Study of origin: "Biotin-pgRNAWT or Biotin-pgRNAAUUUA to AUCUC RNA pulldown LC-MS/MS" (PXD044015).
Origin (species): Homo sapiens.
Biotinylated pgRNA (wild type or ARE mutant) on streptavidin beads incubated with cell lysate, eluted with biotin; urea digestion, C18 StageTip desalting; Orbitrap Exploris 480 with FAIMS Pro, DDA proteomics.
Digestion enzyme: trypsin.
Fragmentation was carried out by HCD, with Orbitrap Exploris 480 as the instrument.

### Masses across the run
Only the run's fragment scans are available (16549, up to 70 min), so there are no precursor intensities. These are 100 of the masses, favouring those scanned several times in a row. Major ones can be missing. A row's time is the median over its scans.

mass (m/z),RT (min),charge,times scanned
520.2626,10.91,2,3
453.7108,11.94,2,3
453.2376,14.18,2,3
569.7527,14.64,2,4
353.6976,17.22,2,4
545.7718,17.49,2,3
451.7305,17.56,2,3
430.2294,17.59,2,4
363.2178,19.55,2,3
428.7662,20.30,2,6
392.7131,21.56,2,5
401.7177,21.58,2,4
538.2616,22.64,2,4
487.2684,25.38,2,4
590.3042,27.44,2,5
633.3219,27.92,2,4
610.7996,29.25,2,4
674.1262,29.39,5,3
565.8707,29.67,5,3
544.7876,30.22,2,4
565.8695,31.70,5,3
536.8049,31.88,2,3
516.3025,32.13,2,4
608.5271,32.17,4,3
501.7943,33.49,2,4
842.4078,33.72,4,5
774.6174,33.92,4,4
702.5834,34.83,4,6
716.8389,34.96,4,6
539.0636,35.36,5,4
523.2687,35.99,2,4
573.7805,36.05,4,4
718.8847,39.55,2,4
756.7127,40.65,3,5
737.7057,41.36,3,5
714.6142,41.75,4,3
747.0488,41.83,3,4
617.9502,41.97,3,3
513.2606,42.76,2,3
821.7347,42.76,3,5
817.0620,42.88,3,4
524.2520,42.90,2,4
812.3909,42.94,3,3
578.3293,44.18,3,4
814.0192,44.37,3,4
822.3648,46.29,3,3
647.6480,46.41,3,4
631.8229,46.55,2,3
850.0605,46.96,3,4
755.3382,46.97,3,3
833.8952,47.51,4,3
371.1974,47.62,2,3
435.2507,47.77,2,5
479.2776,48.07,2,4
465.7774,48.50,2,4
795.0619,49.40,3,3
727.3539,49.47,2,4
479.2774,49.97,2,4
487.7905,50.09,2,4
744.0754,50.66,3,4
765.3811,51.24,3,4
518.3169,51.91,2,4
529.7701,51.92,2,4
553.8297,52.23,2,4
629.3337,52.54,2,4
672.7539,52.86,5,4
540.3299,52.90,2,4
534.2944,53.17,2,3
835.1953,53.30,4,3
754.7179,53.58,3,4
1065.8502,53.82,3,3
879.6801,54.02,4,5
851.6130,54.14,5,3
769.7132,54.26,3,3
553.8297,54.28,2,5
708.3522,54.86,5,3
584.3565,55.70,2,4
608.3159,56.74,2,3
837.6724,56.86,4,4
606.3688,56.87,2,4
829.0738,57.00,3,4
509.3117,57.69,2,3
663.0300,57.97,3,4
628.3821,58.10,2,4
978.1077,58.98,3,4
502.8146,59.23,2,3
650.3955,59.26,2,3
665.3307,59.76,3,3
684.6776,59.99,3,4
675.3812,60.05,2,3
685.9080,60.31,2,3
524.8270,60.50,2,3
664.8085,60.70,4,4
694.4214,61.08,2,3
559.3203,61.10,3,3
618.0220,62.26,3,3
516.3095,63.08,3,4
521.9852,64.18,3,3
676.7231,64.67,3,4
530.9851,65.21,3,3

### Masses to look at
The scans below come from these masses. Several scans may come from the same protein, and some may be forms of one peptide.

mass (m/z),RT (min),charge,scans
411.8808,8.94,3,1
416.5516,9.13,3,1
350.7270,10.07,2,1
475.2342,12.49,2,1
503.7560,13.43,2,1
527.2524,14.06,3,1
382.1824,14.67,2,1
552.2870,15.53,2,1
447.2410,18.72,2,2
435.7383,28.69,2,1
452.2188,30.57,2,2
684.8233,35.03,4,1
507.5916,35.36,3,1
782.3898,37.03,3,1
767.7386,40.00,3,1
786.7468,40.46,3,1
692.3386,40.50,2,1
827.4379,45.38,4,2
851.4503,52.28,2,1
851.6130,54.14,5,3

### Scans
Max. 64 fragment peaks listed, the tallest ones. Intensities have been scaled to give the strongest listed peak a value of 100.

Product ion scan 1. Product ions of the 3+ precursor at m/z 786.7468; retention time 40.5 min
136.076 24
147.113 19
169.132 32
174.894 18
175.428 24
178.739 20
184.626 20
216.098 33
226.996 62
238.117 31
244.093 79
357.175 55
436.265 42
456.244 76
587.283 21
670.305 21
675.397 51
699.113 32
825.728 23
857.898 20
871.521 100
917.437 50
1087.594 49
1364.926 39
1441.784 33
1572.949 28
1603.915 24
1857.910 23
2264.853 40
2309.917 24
Labelled peaks: 147.113 = y1; 216.098 = a2; 244.093 = b2; 357.175 = b3; 436.265 = y9^2; 456.244 = b4; 587.283 = b5; 675.397 = y7; 871.521 = y9; 917.437 = b8; 1087.594 = y11; 1441.784 = y15
Candidates, best first: {"(+57.02)-ADIVMTQTPASVSEPVGGTVTIK": "low"}

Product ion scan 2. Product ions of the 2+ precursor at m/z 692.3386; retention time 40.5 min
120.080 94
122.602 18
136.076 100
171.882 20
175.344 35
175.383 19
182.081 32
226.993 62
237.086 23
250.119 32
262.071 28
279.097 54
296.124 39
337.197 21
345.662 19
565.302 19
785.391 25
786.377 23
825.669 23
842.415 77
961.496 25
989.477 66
Labelled peaks: 120.080 = imm F; 136.076 = imm Y; 182.081 = y1; 279.097 = y2-NH3; 296.124 = y2; 565.302 = b6; 785.391 = b8; 842.415 = b9; 989.477 = b10
Candidates, best first: {"VAGHSLGYGFVNY": "high"}
Source protein: ELAV-like protein 1 (ELAVL1, Q15717)

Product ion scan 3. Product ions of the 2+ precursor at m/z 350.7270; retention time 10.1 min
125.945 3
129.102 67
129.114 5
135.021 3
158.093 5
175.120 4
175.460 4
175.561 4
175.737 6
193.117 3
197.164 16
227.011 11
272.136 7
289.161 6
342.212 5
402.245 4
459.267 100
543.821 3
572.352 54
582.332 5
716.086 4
Labelled peaks: 129.114 = imm R; 158.093 = y1-NH3; 175.120 = y1; 272.136 = y3-NH3; 289.161 = y3; 342.212 = prec-NH3^2; 402.245 = y4; 459.267 = y5; 572.352 = y6
Candidates, best first: {"KIGLGGR": "high"}
Source protein: Keratin, type I cytoskeletal 9 (KRT9, P35527) (or a close relative), a common contaminant

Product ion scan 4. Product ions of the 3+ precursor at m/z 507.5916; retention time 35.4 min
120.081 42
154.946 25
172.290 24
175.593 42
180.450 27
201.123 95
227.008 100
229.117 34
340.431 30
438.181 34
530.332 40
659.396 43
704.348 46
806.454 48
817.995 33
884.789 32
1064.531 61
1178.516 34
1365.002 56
Labelled peaks: 120.081 = imm F; 201.123 = a2; 229.117 = b2; 530.332 = y4; 659.396 = y5; 704.348 = y11^2; 806.454 = y6; 1064.531 = y8
Candidates, best first: {"LDDIEEFENIRK": "high"}
Source protein: Anaphase-promoting complex subunit CDC26 (CDC26, Q8NHZ8)

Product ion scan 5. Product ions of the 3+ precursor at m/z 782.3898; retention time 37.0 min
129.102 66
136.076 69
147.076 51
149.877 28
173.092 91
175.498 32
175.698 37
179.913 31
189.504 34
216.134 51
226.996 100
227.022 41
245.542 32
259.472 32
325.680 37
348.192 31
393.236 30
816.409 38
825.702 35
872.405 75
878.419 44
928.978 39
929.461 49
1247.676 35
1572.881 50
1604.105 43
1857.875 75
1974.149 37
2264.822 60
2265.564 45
Labelled peaks: 129.102 = y1-H2O; 136.076 = imm Y; 173.092 = b2; 216.134 = a3; 816.409 = b15^2; 929.461 = y16^2
Candidates, best first: {"TAAENEFVALKKDVDAAYM(+15.99)NK at M+1": "low"}
Source protein: Keratin, type II cytoskeletal 75 (KRT75, O95678) (or a close relative), a common contaminant, if the peptide is right

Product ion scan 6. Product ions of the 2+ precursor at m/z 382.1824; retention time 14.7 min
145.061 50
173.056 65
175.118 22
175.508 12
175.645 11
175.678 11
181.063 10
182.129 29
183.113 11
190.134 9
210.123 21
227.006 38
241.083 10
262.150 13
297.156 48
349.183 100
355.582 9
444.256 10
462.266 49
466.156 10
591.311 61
Labelled peaks: 145.061 = a2; 173.056 = b2; 175.118 = y1; 262.150 = y2; 349.183 = y3; 444.256 = y4-H2O; 462.266 = y4; 591.311 = y5
Candidates, best first: {"GDELSSR": "high"}
Source protein: AF4/FMR2 family member 1 (AFF1, P51825)

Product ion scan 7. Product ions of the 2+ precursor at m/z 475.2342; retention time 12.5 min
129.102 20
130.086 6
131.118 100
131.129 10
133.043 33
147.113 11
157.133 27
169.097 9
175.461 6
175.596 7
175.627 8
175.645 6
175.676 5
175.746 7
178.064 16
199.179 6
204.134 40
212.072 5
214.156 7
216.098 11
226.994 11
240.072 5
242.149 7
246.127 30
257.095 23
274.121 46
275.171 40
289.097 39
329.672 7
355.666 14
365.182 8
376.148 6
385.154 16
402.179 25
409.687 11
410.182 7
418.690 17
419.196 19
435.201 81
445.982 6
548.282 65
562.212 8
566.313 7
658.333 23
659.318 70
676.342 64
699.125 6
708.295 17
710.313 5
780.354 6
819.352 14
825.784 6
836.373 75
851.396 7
Labelled peaks: 129.102 = y1-H2O; 130.086 = y1-NH3; 133.043 = imm C(cam); 147.113 = y1; 204.134 = y2; 214.156 = internal-QL-CO; 242.149 = internal-QL; 246.127 = a2; 274.121 = b2; 275.171 = y3; 289.097 = internal-C(+57.02)Q; 385.154 = b3-NH3; 402.179 = b3; 418.690 = y7^2; 435.201 = y4; 548.282 = y5; 562.212 = internal-C(+57.02)QLC(+57.02); 659.318 = y6-NH3; 676.342 = y6; 819.352 = y7-NH3; 836.373 = y7
Candidates, best first: {"LC(+57.02)QLC(+57.02)AGK": "high"}
Source protein: Serotransferrin (TF, Q29443, Bos taurus), a common contaminant

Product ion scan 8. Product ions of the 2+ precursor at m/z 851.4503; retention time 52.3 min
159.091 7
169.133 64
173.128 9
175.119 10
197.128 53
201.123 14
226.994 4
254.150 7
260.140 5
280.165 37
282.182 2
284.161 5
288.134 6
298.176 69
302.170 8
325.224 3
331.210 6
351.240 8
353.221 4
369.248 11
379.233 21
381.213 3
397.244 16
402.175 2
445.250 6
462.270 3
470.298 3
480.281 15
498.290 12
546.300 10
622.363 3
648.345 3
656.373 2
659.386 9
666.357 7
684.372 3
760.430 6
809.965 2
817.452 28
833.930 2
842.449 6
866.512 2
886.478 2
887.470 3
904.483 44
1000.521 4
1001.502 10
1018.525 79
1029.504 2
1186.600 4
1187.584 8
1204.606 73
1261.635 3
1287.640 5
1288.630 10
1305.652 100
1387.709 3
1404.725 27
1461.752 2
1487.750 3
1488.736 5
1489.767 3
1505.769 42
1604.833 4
Labelled peaks: 159.091 = imm W; 169.133 = a2; 173.128 = internal-VT-CO; 175.119 = y1; 197.128 = b2; 201.123 = internal-VT; 260.140 = internal-TW-CO; 280.165 = b3-H2O; 284.161 = internal-TVT-H2O; 288.134 = internal-TW; 298.176 = b3; 302.170 = internal-TVT; 331.210 = y3; 369.248 = a4; 379.233 = b4-H2O; 397.244 = b4; 402.175 = internal-TWN; 445.250 = y4; 470.298 = a5; 480.281 = b5-H2O; 498.290 = b5; 546.300 = y5; 656.373 = a6; 659.386 = y6; 666.357 = b6-H2O; 684.372 = b6; 760.430 = y7; 817.452 = y8; 842.449 = prec-H2O^2; 886.478 = y9-H2O; 904.483 = y9; 1000.521 = y10-H2O; 1001.502 = y10-NH3; 1018.525 = y10; 1186.600 = y11-H2O; 1187.584 = y11-NH3; 1204.606 = y11; 1287.640 = y12-H2O; 1288.630 = y12-NH3; 1305.652 = y12; 1404.725 = y13; 1487.750 = y14-H2O; 1488.736 = y14-NH3; 1505.769 = y14; 1604.833 = y15
Candidates, best first: {"PVTVTWNSGTLTNGVR": "high"}

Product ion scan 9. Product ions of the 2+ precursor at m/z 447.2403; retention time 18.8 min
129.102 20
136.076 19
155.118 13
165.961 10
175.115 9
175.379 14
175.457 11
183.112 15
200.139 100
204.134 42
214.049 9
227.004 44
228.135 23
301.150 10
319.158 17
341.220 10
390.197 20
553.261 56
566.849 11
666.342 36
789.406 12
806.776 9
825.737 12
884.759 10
Labelled peaks: 129.102 = y1-H2O; 136.076 = imm Y; 200.139 = a2; 228.135 = b2; 341.220 = b3; 390.197 = y3; 553.261 = y4; 666.342 = y5
Candidates, best first: {"NIIYNEK": "fairly high"}
Source protein: Ethanolamine kinase 1 (ETNK1, Q9HBU6)

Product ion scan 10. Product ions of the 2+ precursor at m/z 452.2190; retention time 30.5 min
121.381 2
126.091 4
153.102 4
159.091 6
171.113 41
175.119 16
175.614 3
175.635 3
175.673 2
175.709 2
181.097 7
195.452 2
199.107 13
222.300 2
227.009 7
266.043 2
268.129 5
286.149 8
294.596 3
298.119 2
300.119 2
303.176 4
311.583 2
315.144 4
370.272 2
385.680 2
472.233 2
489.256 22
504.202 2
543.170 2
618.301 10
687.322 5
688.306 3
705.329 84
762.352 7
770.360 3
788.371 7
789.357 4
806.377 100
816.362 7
Labelled peaks: 159.091 = imm W; 171.113 = a2; 175.119 = y1; 181.097 = b2-H2O; 199.107 = b2; 268.129 = b3-H2O; 286.149 = y2-NH3; 303.176 = y2; 315.144 = internal-WQ; 472.233 = y3-NH3; 489.256 = y3; 618.301 = y4; 687.322 = y5-H2O; 688.306 = y5-NH3; 705.329 = y5; 788.371 = y6-H2O; 789.357 = y6-NH3; 806.377 = y6
Candidates, best first: {"PTSEWQR": "high"}

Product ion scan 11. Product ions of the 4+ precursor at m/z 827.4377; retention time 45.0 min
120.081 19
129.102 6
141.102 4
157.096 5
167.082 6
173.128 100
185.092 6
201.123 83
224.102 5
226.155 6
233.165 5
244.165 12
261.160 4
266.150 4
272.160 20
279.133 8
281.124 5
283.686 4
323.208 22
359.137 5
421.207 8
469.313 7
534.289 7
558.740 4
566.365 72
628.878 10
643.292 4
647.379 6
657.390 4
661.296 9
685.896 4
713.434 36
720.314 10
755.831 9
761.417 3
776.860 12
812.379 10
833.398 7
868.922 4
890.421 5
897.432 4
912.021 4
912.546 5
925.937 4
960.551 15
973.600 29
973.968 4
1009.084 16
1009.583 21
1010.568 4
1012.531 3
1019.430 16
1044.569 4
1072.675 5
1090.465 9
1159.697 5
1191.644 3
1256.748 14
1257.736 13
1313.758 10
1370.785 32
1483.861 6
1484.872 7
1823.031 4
Labelled peaks: 120.081 = imm F; 129.102 = y1-H2O; 157.096 = internal-PS-CO; 167.082 = internal-PS-H2O; 173.128 = a2; 185.092 = internal-PS; 201.123 = b2; 226.155 = y2-H2O; 233.165 = internal-FI-CO; 244.165 = y2; 261.160 = internal-FI; 272.160 = b3; 283.686 = y5^2; 323.208 = internal-PPK; 359.137 = internal-PTC(+57.02); 421.207 = internal-PPPE; 469.313 = y4; 534.289 = internal-PPPEL; 566.365 = y5; 628.878 = y11^2; 647.379 = internal-PPPELL; 657.390 = y12^2; 661.296 = internal-PSTC(+57.02)SK; 685.896 = y13^2; 713.434 = y6; 912.021 = y17^2; 960.551 = y18^2; 973.600 = y8; 1009.084 = y19^2; 1009.583 = y19^2 isotope; 1012.531 = y28^3; 1159.697 = y10; 1256.748 = y11; 1313.758 = y12; 1370.785 = y13; 1483.861 = y14; 1484.872 = y14 isotope; 1823.031 = y17
Candidates, best first: {"TVAPSTC(+57.02)SKPTC(+57.02)PPPELLGGPSVFIFPPKPK": "high"}

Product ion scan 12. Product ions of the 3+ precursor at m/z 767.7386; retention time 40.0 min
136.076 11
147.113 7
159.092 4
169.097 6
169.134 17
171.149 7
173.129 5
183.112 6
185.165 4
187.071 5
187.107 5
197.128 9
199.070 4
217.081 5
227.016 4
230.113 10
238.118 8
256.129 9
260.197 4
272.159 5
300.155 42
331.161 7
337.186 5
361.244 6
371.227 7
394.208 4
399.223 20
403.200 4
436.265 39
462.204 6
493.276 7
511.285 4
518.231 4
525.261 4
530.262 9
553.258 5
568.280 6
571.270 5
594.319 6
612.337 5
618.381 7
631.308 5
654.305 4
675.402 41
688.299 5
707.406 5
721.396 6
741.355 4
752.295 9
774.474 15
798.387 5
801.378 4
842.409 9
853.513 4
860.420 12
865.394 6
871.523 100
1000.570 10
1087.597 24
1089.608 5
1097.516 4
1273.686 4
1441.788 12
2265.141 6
Labelled peaks: 147.113 = y1; 169.097 = internal-PA; 169.134 = internal-PV-CO; 187.071 = b2; 187.107 = internal-SV; 197.128 = internal-PV; 199.070 = internal-SE-H2O; 217.081 = internal-SE; 230.113 = internal-TQ; 238.118 = internal-PAS-H2O; 256.129 = internal-PAS; 260.197 = y2; 272.159 = a3; 300.155 = b3; 331.161 = internal-TQT; 361.244 = y3; 371.227 = a4; 399.223 = b4; 436.265 = y9^2; 462.204 = internal-MTQT; 511.285 = internal-PVGGTV; 530.262 = b5; 571.270 = internal-PASVSE; 618.381 = y6; 631.308 = b6; 675.402 = y7; 721.396 = y15^2; 741.355 = b7-H2O; 774.474 = y8; 842.409 = b8-H2O; 853.513 = y9-H2O; 860.420 = b8; 871.523 = y9; 1000.570 = y10; 1087.597 = y11; 1441.788 = y15
Candidates, best first: {"ADIVMTQTPASVSEPVGGTVTIK": "high"}

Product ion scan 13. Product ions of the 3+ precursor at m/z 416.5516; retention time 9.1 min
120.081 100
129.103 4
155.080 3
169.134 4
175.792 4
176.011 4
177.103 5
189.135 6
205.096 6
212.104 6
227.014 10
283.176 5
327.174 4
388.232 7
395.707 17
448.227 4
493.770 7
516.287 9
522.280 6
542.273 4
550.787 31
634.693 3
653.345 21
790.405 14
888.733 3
Labelled peaks: 120.081 = imm F; 155.080 = internal-GP; 177.103 = a2; 189.135 = y1; 205.096 = b2; 212.104 = internal-GGP; 327.174 = y5^2; 388.232 = y3; 395.707 = y6^2; 493.770 = y8^2; 516.287 = y4; 522.280 = y9^2; 542.273 = y10-NH3^2; 550.787 = y10^2; 653.345 = y5; 790.405 = y6
Candidates, best first: {"FGGPVHHQAQR(+14.02)": "fairly high"}
Source protein: ELAV-like protein 1 (ELAVL1, Q15717)

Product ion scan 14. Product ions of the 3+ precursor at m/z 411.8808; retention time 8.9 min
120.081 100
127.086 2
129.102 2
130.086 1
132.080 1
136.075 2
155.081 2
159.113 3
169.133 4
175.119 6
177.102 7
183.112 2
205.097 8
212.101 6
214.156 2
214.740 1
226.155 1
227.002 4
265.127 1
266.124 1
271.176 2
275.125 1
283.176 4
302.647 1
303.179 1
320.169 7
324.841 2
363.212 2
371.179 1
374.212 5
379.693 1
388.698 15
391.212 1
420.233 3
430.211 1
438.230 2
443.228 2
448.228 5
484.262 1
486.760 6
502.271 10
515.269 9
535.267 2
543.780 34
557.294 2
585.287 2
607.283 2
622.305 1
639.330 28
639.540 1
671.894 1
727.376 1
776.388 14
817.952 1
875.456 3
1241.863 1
Against scan 13, this peptide measures about 14.01 Da lighter. Shared peaks include scan 13's b2. Moved by the same mass, divided by the ion's charge: scan 13's y1 to 175.119, y3 to 374.212, y4 to 502.271, y5 to 639.330, y5^2 to 320.169.
Labelled peaks: 120.081 = imm F; 127.086 = internal-GP-CO; 155.081 = internal-GP; 175.119 = y1; 177.102 = a2; 205.097 = b2; 212.101 = internal-GGP; 266.124 = internal-HQ; 275.125 = internal-HH; 303.179 = y2; 320.169 = y5^2; 324.841 = y8^3; 374.212 = y3; 388.698 = y6^2; 438.230 = y7^2; 484.262 = y4-H2O; 486.760 = y8^2; 502.271 = y4; 515.269 = y9^2; 535.267 = y10-NH3^2; 543.780 = y10^2; 622.305 = y5-NH3; 639.330 = y5; 776.388 = y6; 875.456 = y7
Candidates, best first: {"FGGPVHHQAQR": "high"}
Source protein: ELAV-like protein 1 (ELAVL1, Q15717)

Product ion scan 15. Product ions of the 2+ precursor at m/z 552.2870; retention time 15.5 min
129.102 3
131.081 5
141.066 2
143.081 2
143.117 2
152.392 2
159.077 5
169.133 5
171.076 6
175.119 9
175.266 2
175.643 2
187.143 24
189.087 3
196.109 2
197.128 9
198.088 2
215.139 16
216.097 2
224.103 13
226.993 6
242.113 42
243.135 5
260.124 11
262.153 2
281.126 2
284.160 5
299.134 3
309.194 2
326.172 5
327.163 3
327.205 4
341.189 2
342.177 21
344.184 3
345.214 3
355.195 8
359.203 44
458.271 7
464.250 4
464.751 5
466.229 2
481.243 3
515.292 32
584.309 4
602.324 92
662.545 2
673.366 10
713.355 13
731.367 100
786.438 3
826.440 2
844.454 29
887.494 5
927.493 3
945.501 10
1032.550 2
Labelled peaks: 131.081 = a2; 141.066 = b2-H2O; 159.077 = b2; 169.133 = internal-VP-CO; 171.076 = internal-ST-H2O; 175.119 = y1; 187.143 = internal-TL-CO; 189.087 = internal-ST; 197.128 = internal-VP; 215.139 = internal-TL; 242.113 = b3-H2O; 243.135 = internal-LE; 260.124 = b3; 262.153 = y2; 284.160 = internal-VPS; 326.172 = internal-TLE-H2O; 341.189 = y3-H2O; 342.177 = y3-NH3; 344.184 = internal-TLE; 355.195 = b4-H2O; 359.203 = y3; 458.271 = y4; 464.250 = y9-H2O^2; 464.751 = y9-H2O^2 isotope; 515.292 = y5; 584.309 = y6-H2O; 602.324 = y6; 713.355 = y7-H2O; 731.367 = y7; 826.440 = y8-H2O; 844.454 = y8; 927.493 = y9-H2O; 945.501 = y9
Candidates, best first: {"ASTLESGVPSR": "high"}

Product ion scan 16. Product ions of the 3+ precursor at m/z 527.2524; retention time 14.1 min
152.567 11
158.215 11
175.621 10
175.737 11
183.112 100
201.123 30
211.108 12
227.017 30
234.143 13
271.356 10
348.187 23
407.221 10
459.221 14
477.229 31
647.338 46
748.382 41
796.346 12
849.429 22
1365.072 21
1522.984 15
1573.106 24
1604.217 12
Labelled peaks: 201.123 = a2; 211.108 = b2-H2O; 234.143 = y2; 348.187 = y3; 459.221 = y4-H2O; 477.229 = y4; 647.338 = y6; 748.382 = y7; 849.429 = y8
Candidates, best first: {"EVDGTTQTTGIENSK": "fairly high"}

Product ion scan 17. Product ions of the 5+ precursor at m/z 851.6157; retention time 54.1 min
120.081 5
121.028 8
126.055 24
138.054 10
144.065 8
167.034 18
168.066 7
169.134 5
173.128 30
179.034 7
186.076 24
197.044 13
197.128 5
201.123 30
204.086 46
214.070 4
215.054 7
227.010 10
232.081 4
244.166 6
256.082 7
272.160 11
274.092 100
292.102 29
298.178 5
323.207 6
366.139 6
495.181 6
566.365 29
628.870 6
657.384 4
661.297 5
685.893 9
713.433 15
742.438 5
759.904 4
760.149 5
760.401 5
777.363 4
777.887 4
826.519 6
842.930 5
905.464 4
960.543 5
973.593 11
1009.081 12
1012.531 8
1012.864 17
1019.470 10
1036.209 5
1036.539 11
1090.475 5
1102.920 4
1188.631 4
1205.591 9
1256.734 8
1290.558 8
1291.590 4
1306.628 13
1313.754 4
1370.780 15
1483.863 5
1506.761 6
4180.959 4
Labelled peaks: 120.081 = imm F; 138.054 = ox HexNAc fragment; 144.065 = ox HexNAc fragment; 168.066 = ox HexNAc-2H2O; 173.128 = a2; 186.076 = ox HexNAc-H2O; 201.123 = b2; 204.086 = ox HexNAc; 244.166 = y2; 272.160 = b3; 274.092 = ox NeuAc-H2O; 292.102 = ox NeuAc; 323.207 = internal-PPK; 366.139 = ox HexHexNAc; 566.365 = y5; 628.870 = y11^2; 657.384 = y12^2; 661.297 = internal-PSTC(+57.02)SK; 685.893 = y13^2; 713.433 = y6; 742.438 = y14^2; 826.519 = y7; 960.543 = y18^2; 973.593 = y8; 1009.081 = y19^2; 1012.531 = y28^3; 1012.864 = y28^3 isotope; 1036.209 = y29^3; 1036.539 = y29^3 isotope; 1102.920 = Y0^3; 1256.734 = y11; 1290.558 = b12; 1313.754 = y12; 1370.780 = y13; 1483.863 = y14
Candidates, best first: {"TVAPSTC(+57.02)SKPTC(+57.02)PPPELLGGPSVFIFPPKPK, carrying O-linked sugar of composition HexNAc1Hex1NeuAc2 (+947.323 Da) at an undetermined site": "fairly high"}

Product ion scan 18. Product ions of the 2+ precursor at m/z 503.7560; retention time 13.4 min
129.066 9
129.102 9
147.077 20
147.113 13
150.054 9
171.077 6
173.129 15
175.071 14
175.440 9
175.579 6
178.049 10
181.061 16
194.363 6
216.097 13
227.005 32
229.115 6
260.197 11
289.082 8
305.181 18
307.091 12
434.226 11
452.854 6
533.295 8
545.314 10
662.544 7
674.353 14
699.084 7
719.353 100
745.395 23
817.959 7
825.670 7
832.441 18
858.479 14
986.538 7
Labelled peaks: 129.102 = y1-H2O; 147.077 = a2; 147.113 = y1; 175.071 = b2; 305.181 = y3; 434.226 = y4; 533.295 = y5; 719.353 = y7; 832.441 = y8
Candidates, best first: {"SSIGEVESAK": "high"}
Source protein: ELAV-like protein 1 (ELAVL1, Q15717)

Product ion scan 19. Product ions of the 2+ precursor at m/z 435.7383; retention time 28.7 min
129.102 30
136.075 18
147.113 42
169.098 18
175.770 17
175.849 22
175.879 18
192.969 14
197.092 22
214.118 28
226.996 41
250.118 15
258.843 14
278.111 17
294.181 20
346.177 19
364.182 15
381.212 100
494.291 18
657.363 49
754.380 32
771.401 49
Labelled peaks: 129.102 = y1-H2O; 136.075 = imm Y; 147.113 = y1; 197.092 = b2-NH3; 214.118 = b2; 250.118 = internal-NY-CO; 278.111 = internal-NY; 294.181 = y2; 364.182 = y3-NH3; 381.212 = y3; 494.291 = y4; 657.363 = y5; 754.380 = y6-NH3; 771.401 = y6
Candidates, best first: {"VNYISFK": "high"}
Source protein: Alpha-1-antiproteinase (SERPINA1, P34955, Bos taurus), a common contaminant

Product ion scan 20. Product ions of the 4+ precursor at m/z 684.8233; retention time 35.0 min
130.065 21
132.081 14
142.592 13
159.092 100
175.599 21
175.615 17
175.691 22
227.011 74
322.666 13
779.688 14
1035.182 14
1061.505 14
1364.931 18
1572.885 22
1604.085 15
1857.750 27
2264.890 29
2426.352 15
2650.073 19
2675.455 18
Labelled peaks: none made
Candidates, best first: none found

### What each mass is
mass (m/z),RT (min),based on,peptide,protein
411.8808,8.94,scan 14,FGGPVHHQAQR,ELAVL1
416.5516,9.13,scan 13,FGGPVHHQAQR(+14.02),ELAVL1
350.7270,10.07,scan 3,KIGLGGR,"KRT9 (or a close relative), a contaminant"
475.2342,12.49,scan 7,LC(+57.02)QLC(+57.02)AGK,"TF of Bos taurus, a contaminant"
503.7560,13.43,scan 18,SSIGEVESAK,ELAVL1
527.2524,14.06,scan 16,EVDGTTQTTGIENSK,-
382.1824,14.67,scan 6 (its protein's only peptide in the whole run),GDELSSR,AFF1 (rests on one peptide)
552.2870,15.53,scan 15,ASTLESGVPSR,-
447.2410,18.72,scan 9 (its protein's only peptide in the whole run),NIIYNEK,ETNK1 (rests on one peptide)
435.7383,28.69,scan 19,VNYISFK,"SERPINA1 of Bos taurus, a contaminant"
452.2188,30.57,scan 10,PTSEWQR,-
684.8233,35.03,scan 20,unknown,-
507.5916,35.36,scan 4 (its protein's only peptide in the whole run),LDDIEEFENIRK,CDC26 (rests on one peptide)
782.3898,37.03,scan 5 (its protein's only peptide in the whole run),TAAENEFVALKKDVDAAYM(+15.99)NK at M+1 (uncertain),"KRT75 (or a close relative), a contaminant, if the peptide is right (rests on one peptide)"
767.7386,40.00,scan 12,ADIVMTQTPASVSEPVGGTVTIK,-
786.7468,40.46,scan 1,(+57.02)-ADIVMTQTPASVSEPVGGTVTIK (only a guess),-
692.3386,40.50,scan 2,VAGHSLGYGFVNY,ELAVL1
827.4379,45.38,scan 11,TVAPSTC(+57.02)SKPTC(+57.02)PPPELLGGPSVFIFPPKPK,-
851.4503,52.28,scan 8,PVTVTWNSGTLTNGVR,-
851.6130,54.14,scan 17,"TVAPSTC(+57.02)SKPTC(+57.02)PPPELLGGPSVFIFPPKPK and O-linked sugar of composition HexNAc1Hex1NeuAc2 (+947.323 Da), position not fixed by the fragments",-

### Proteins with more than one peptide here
- Scans 2, 13, 14 and 18: 3 peptides of ELAV-like protein 1 (ELAVL1, Q15717). These scans cover residues 41-50, 56-68 and 207-217 of its 326 residues.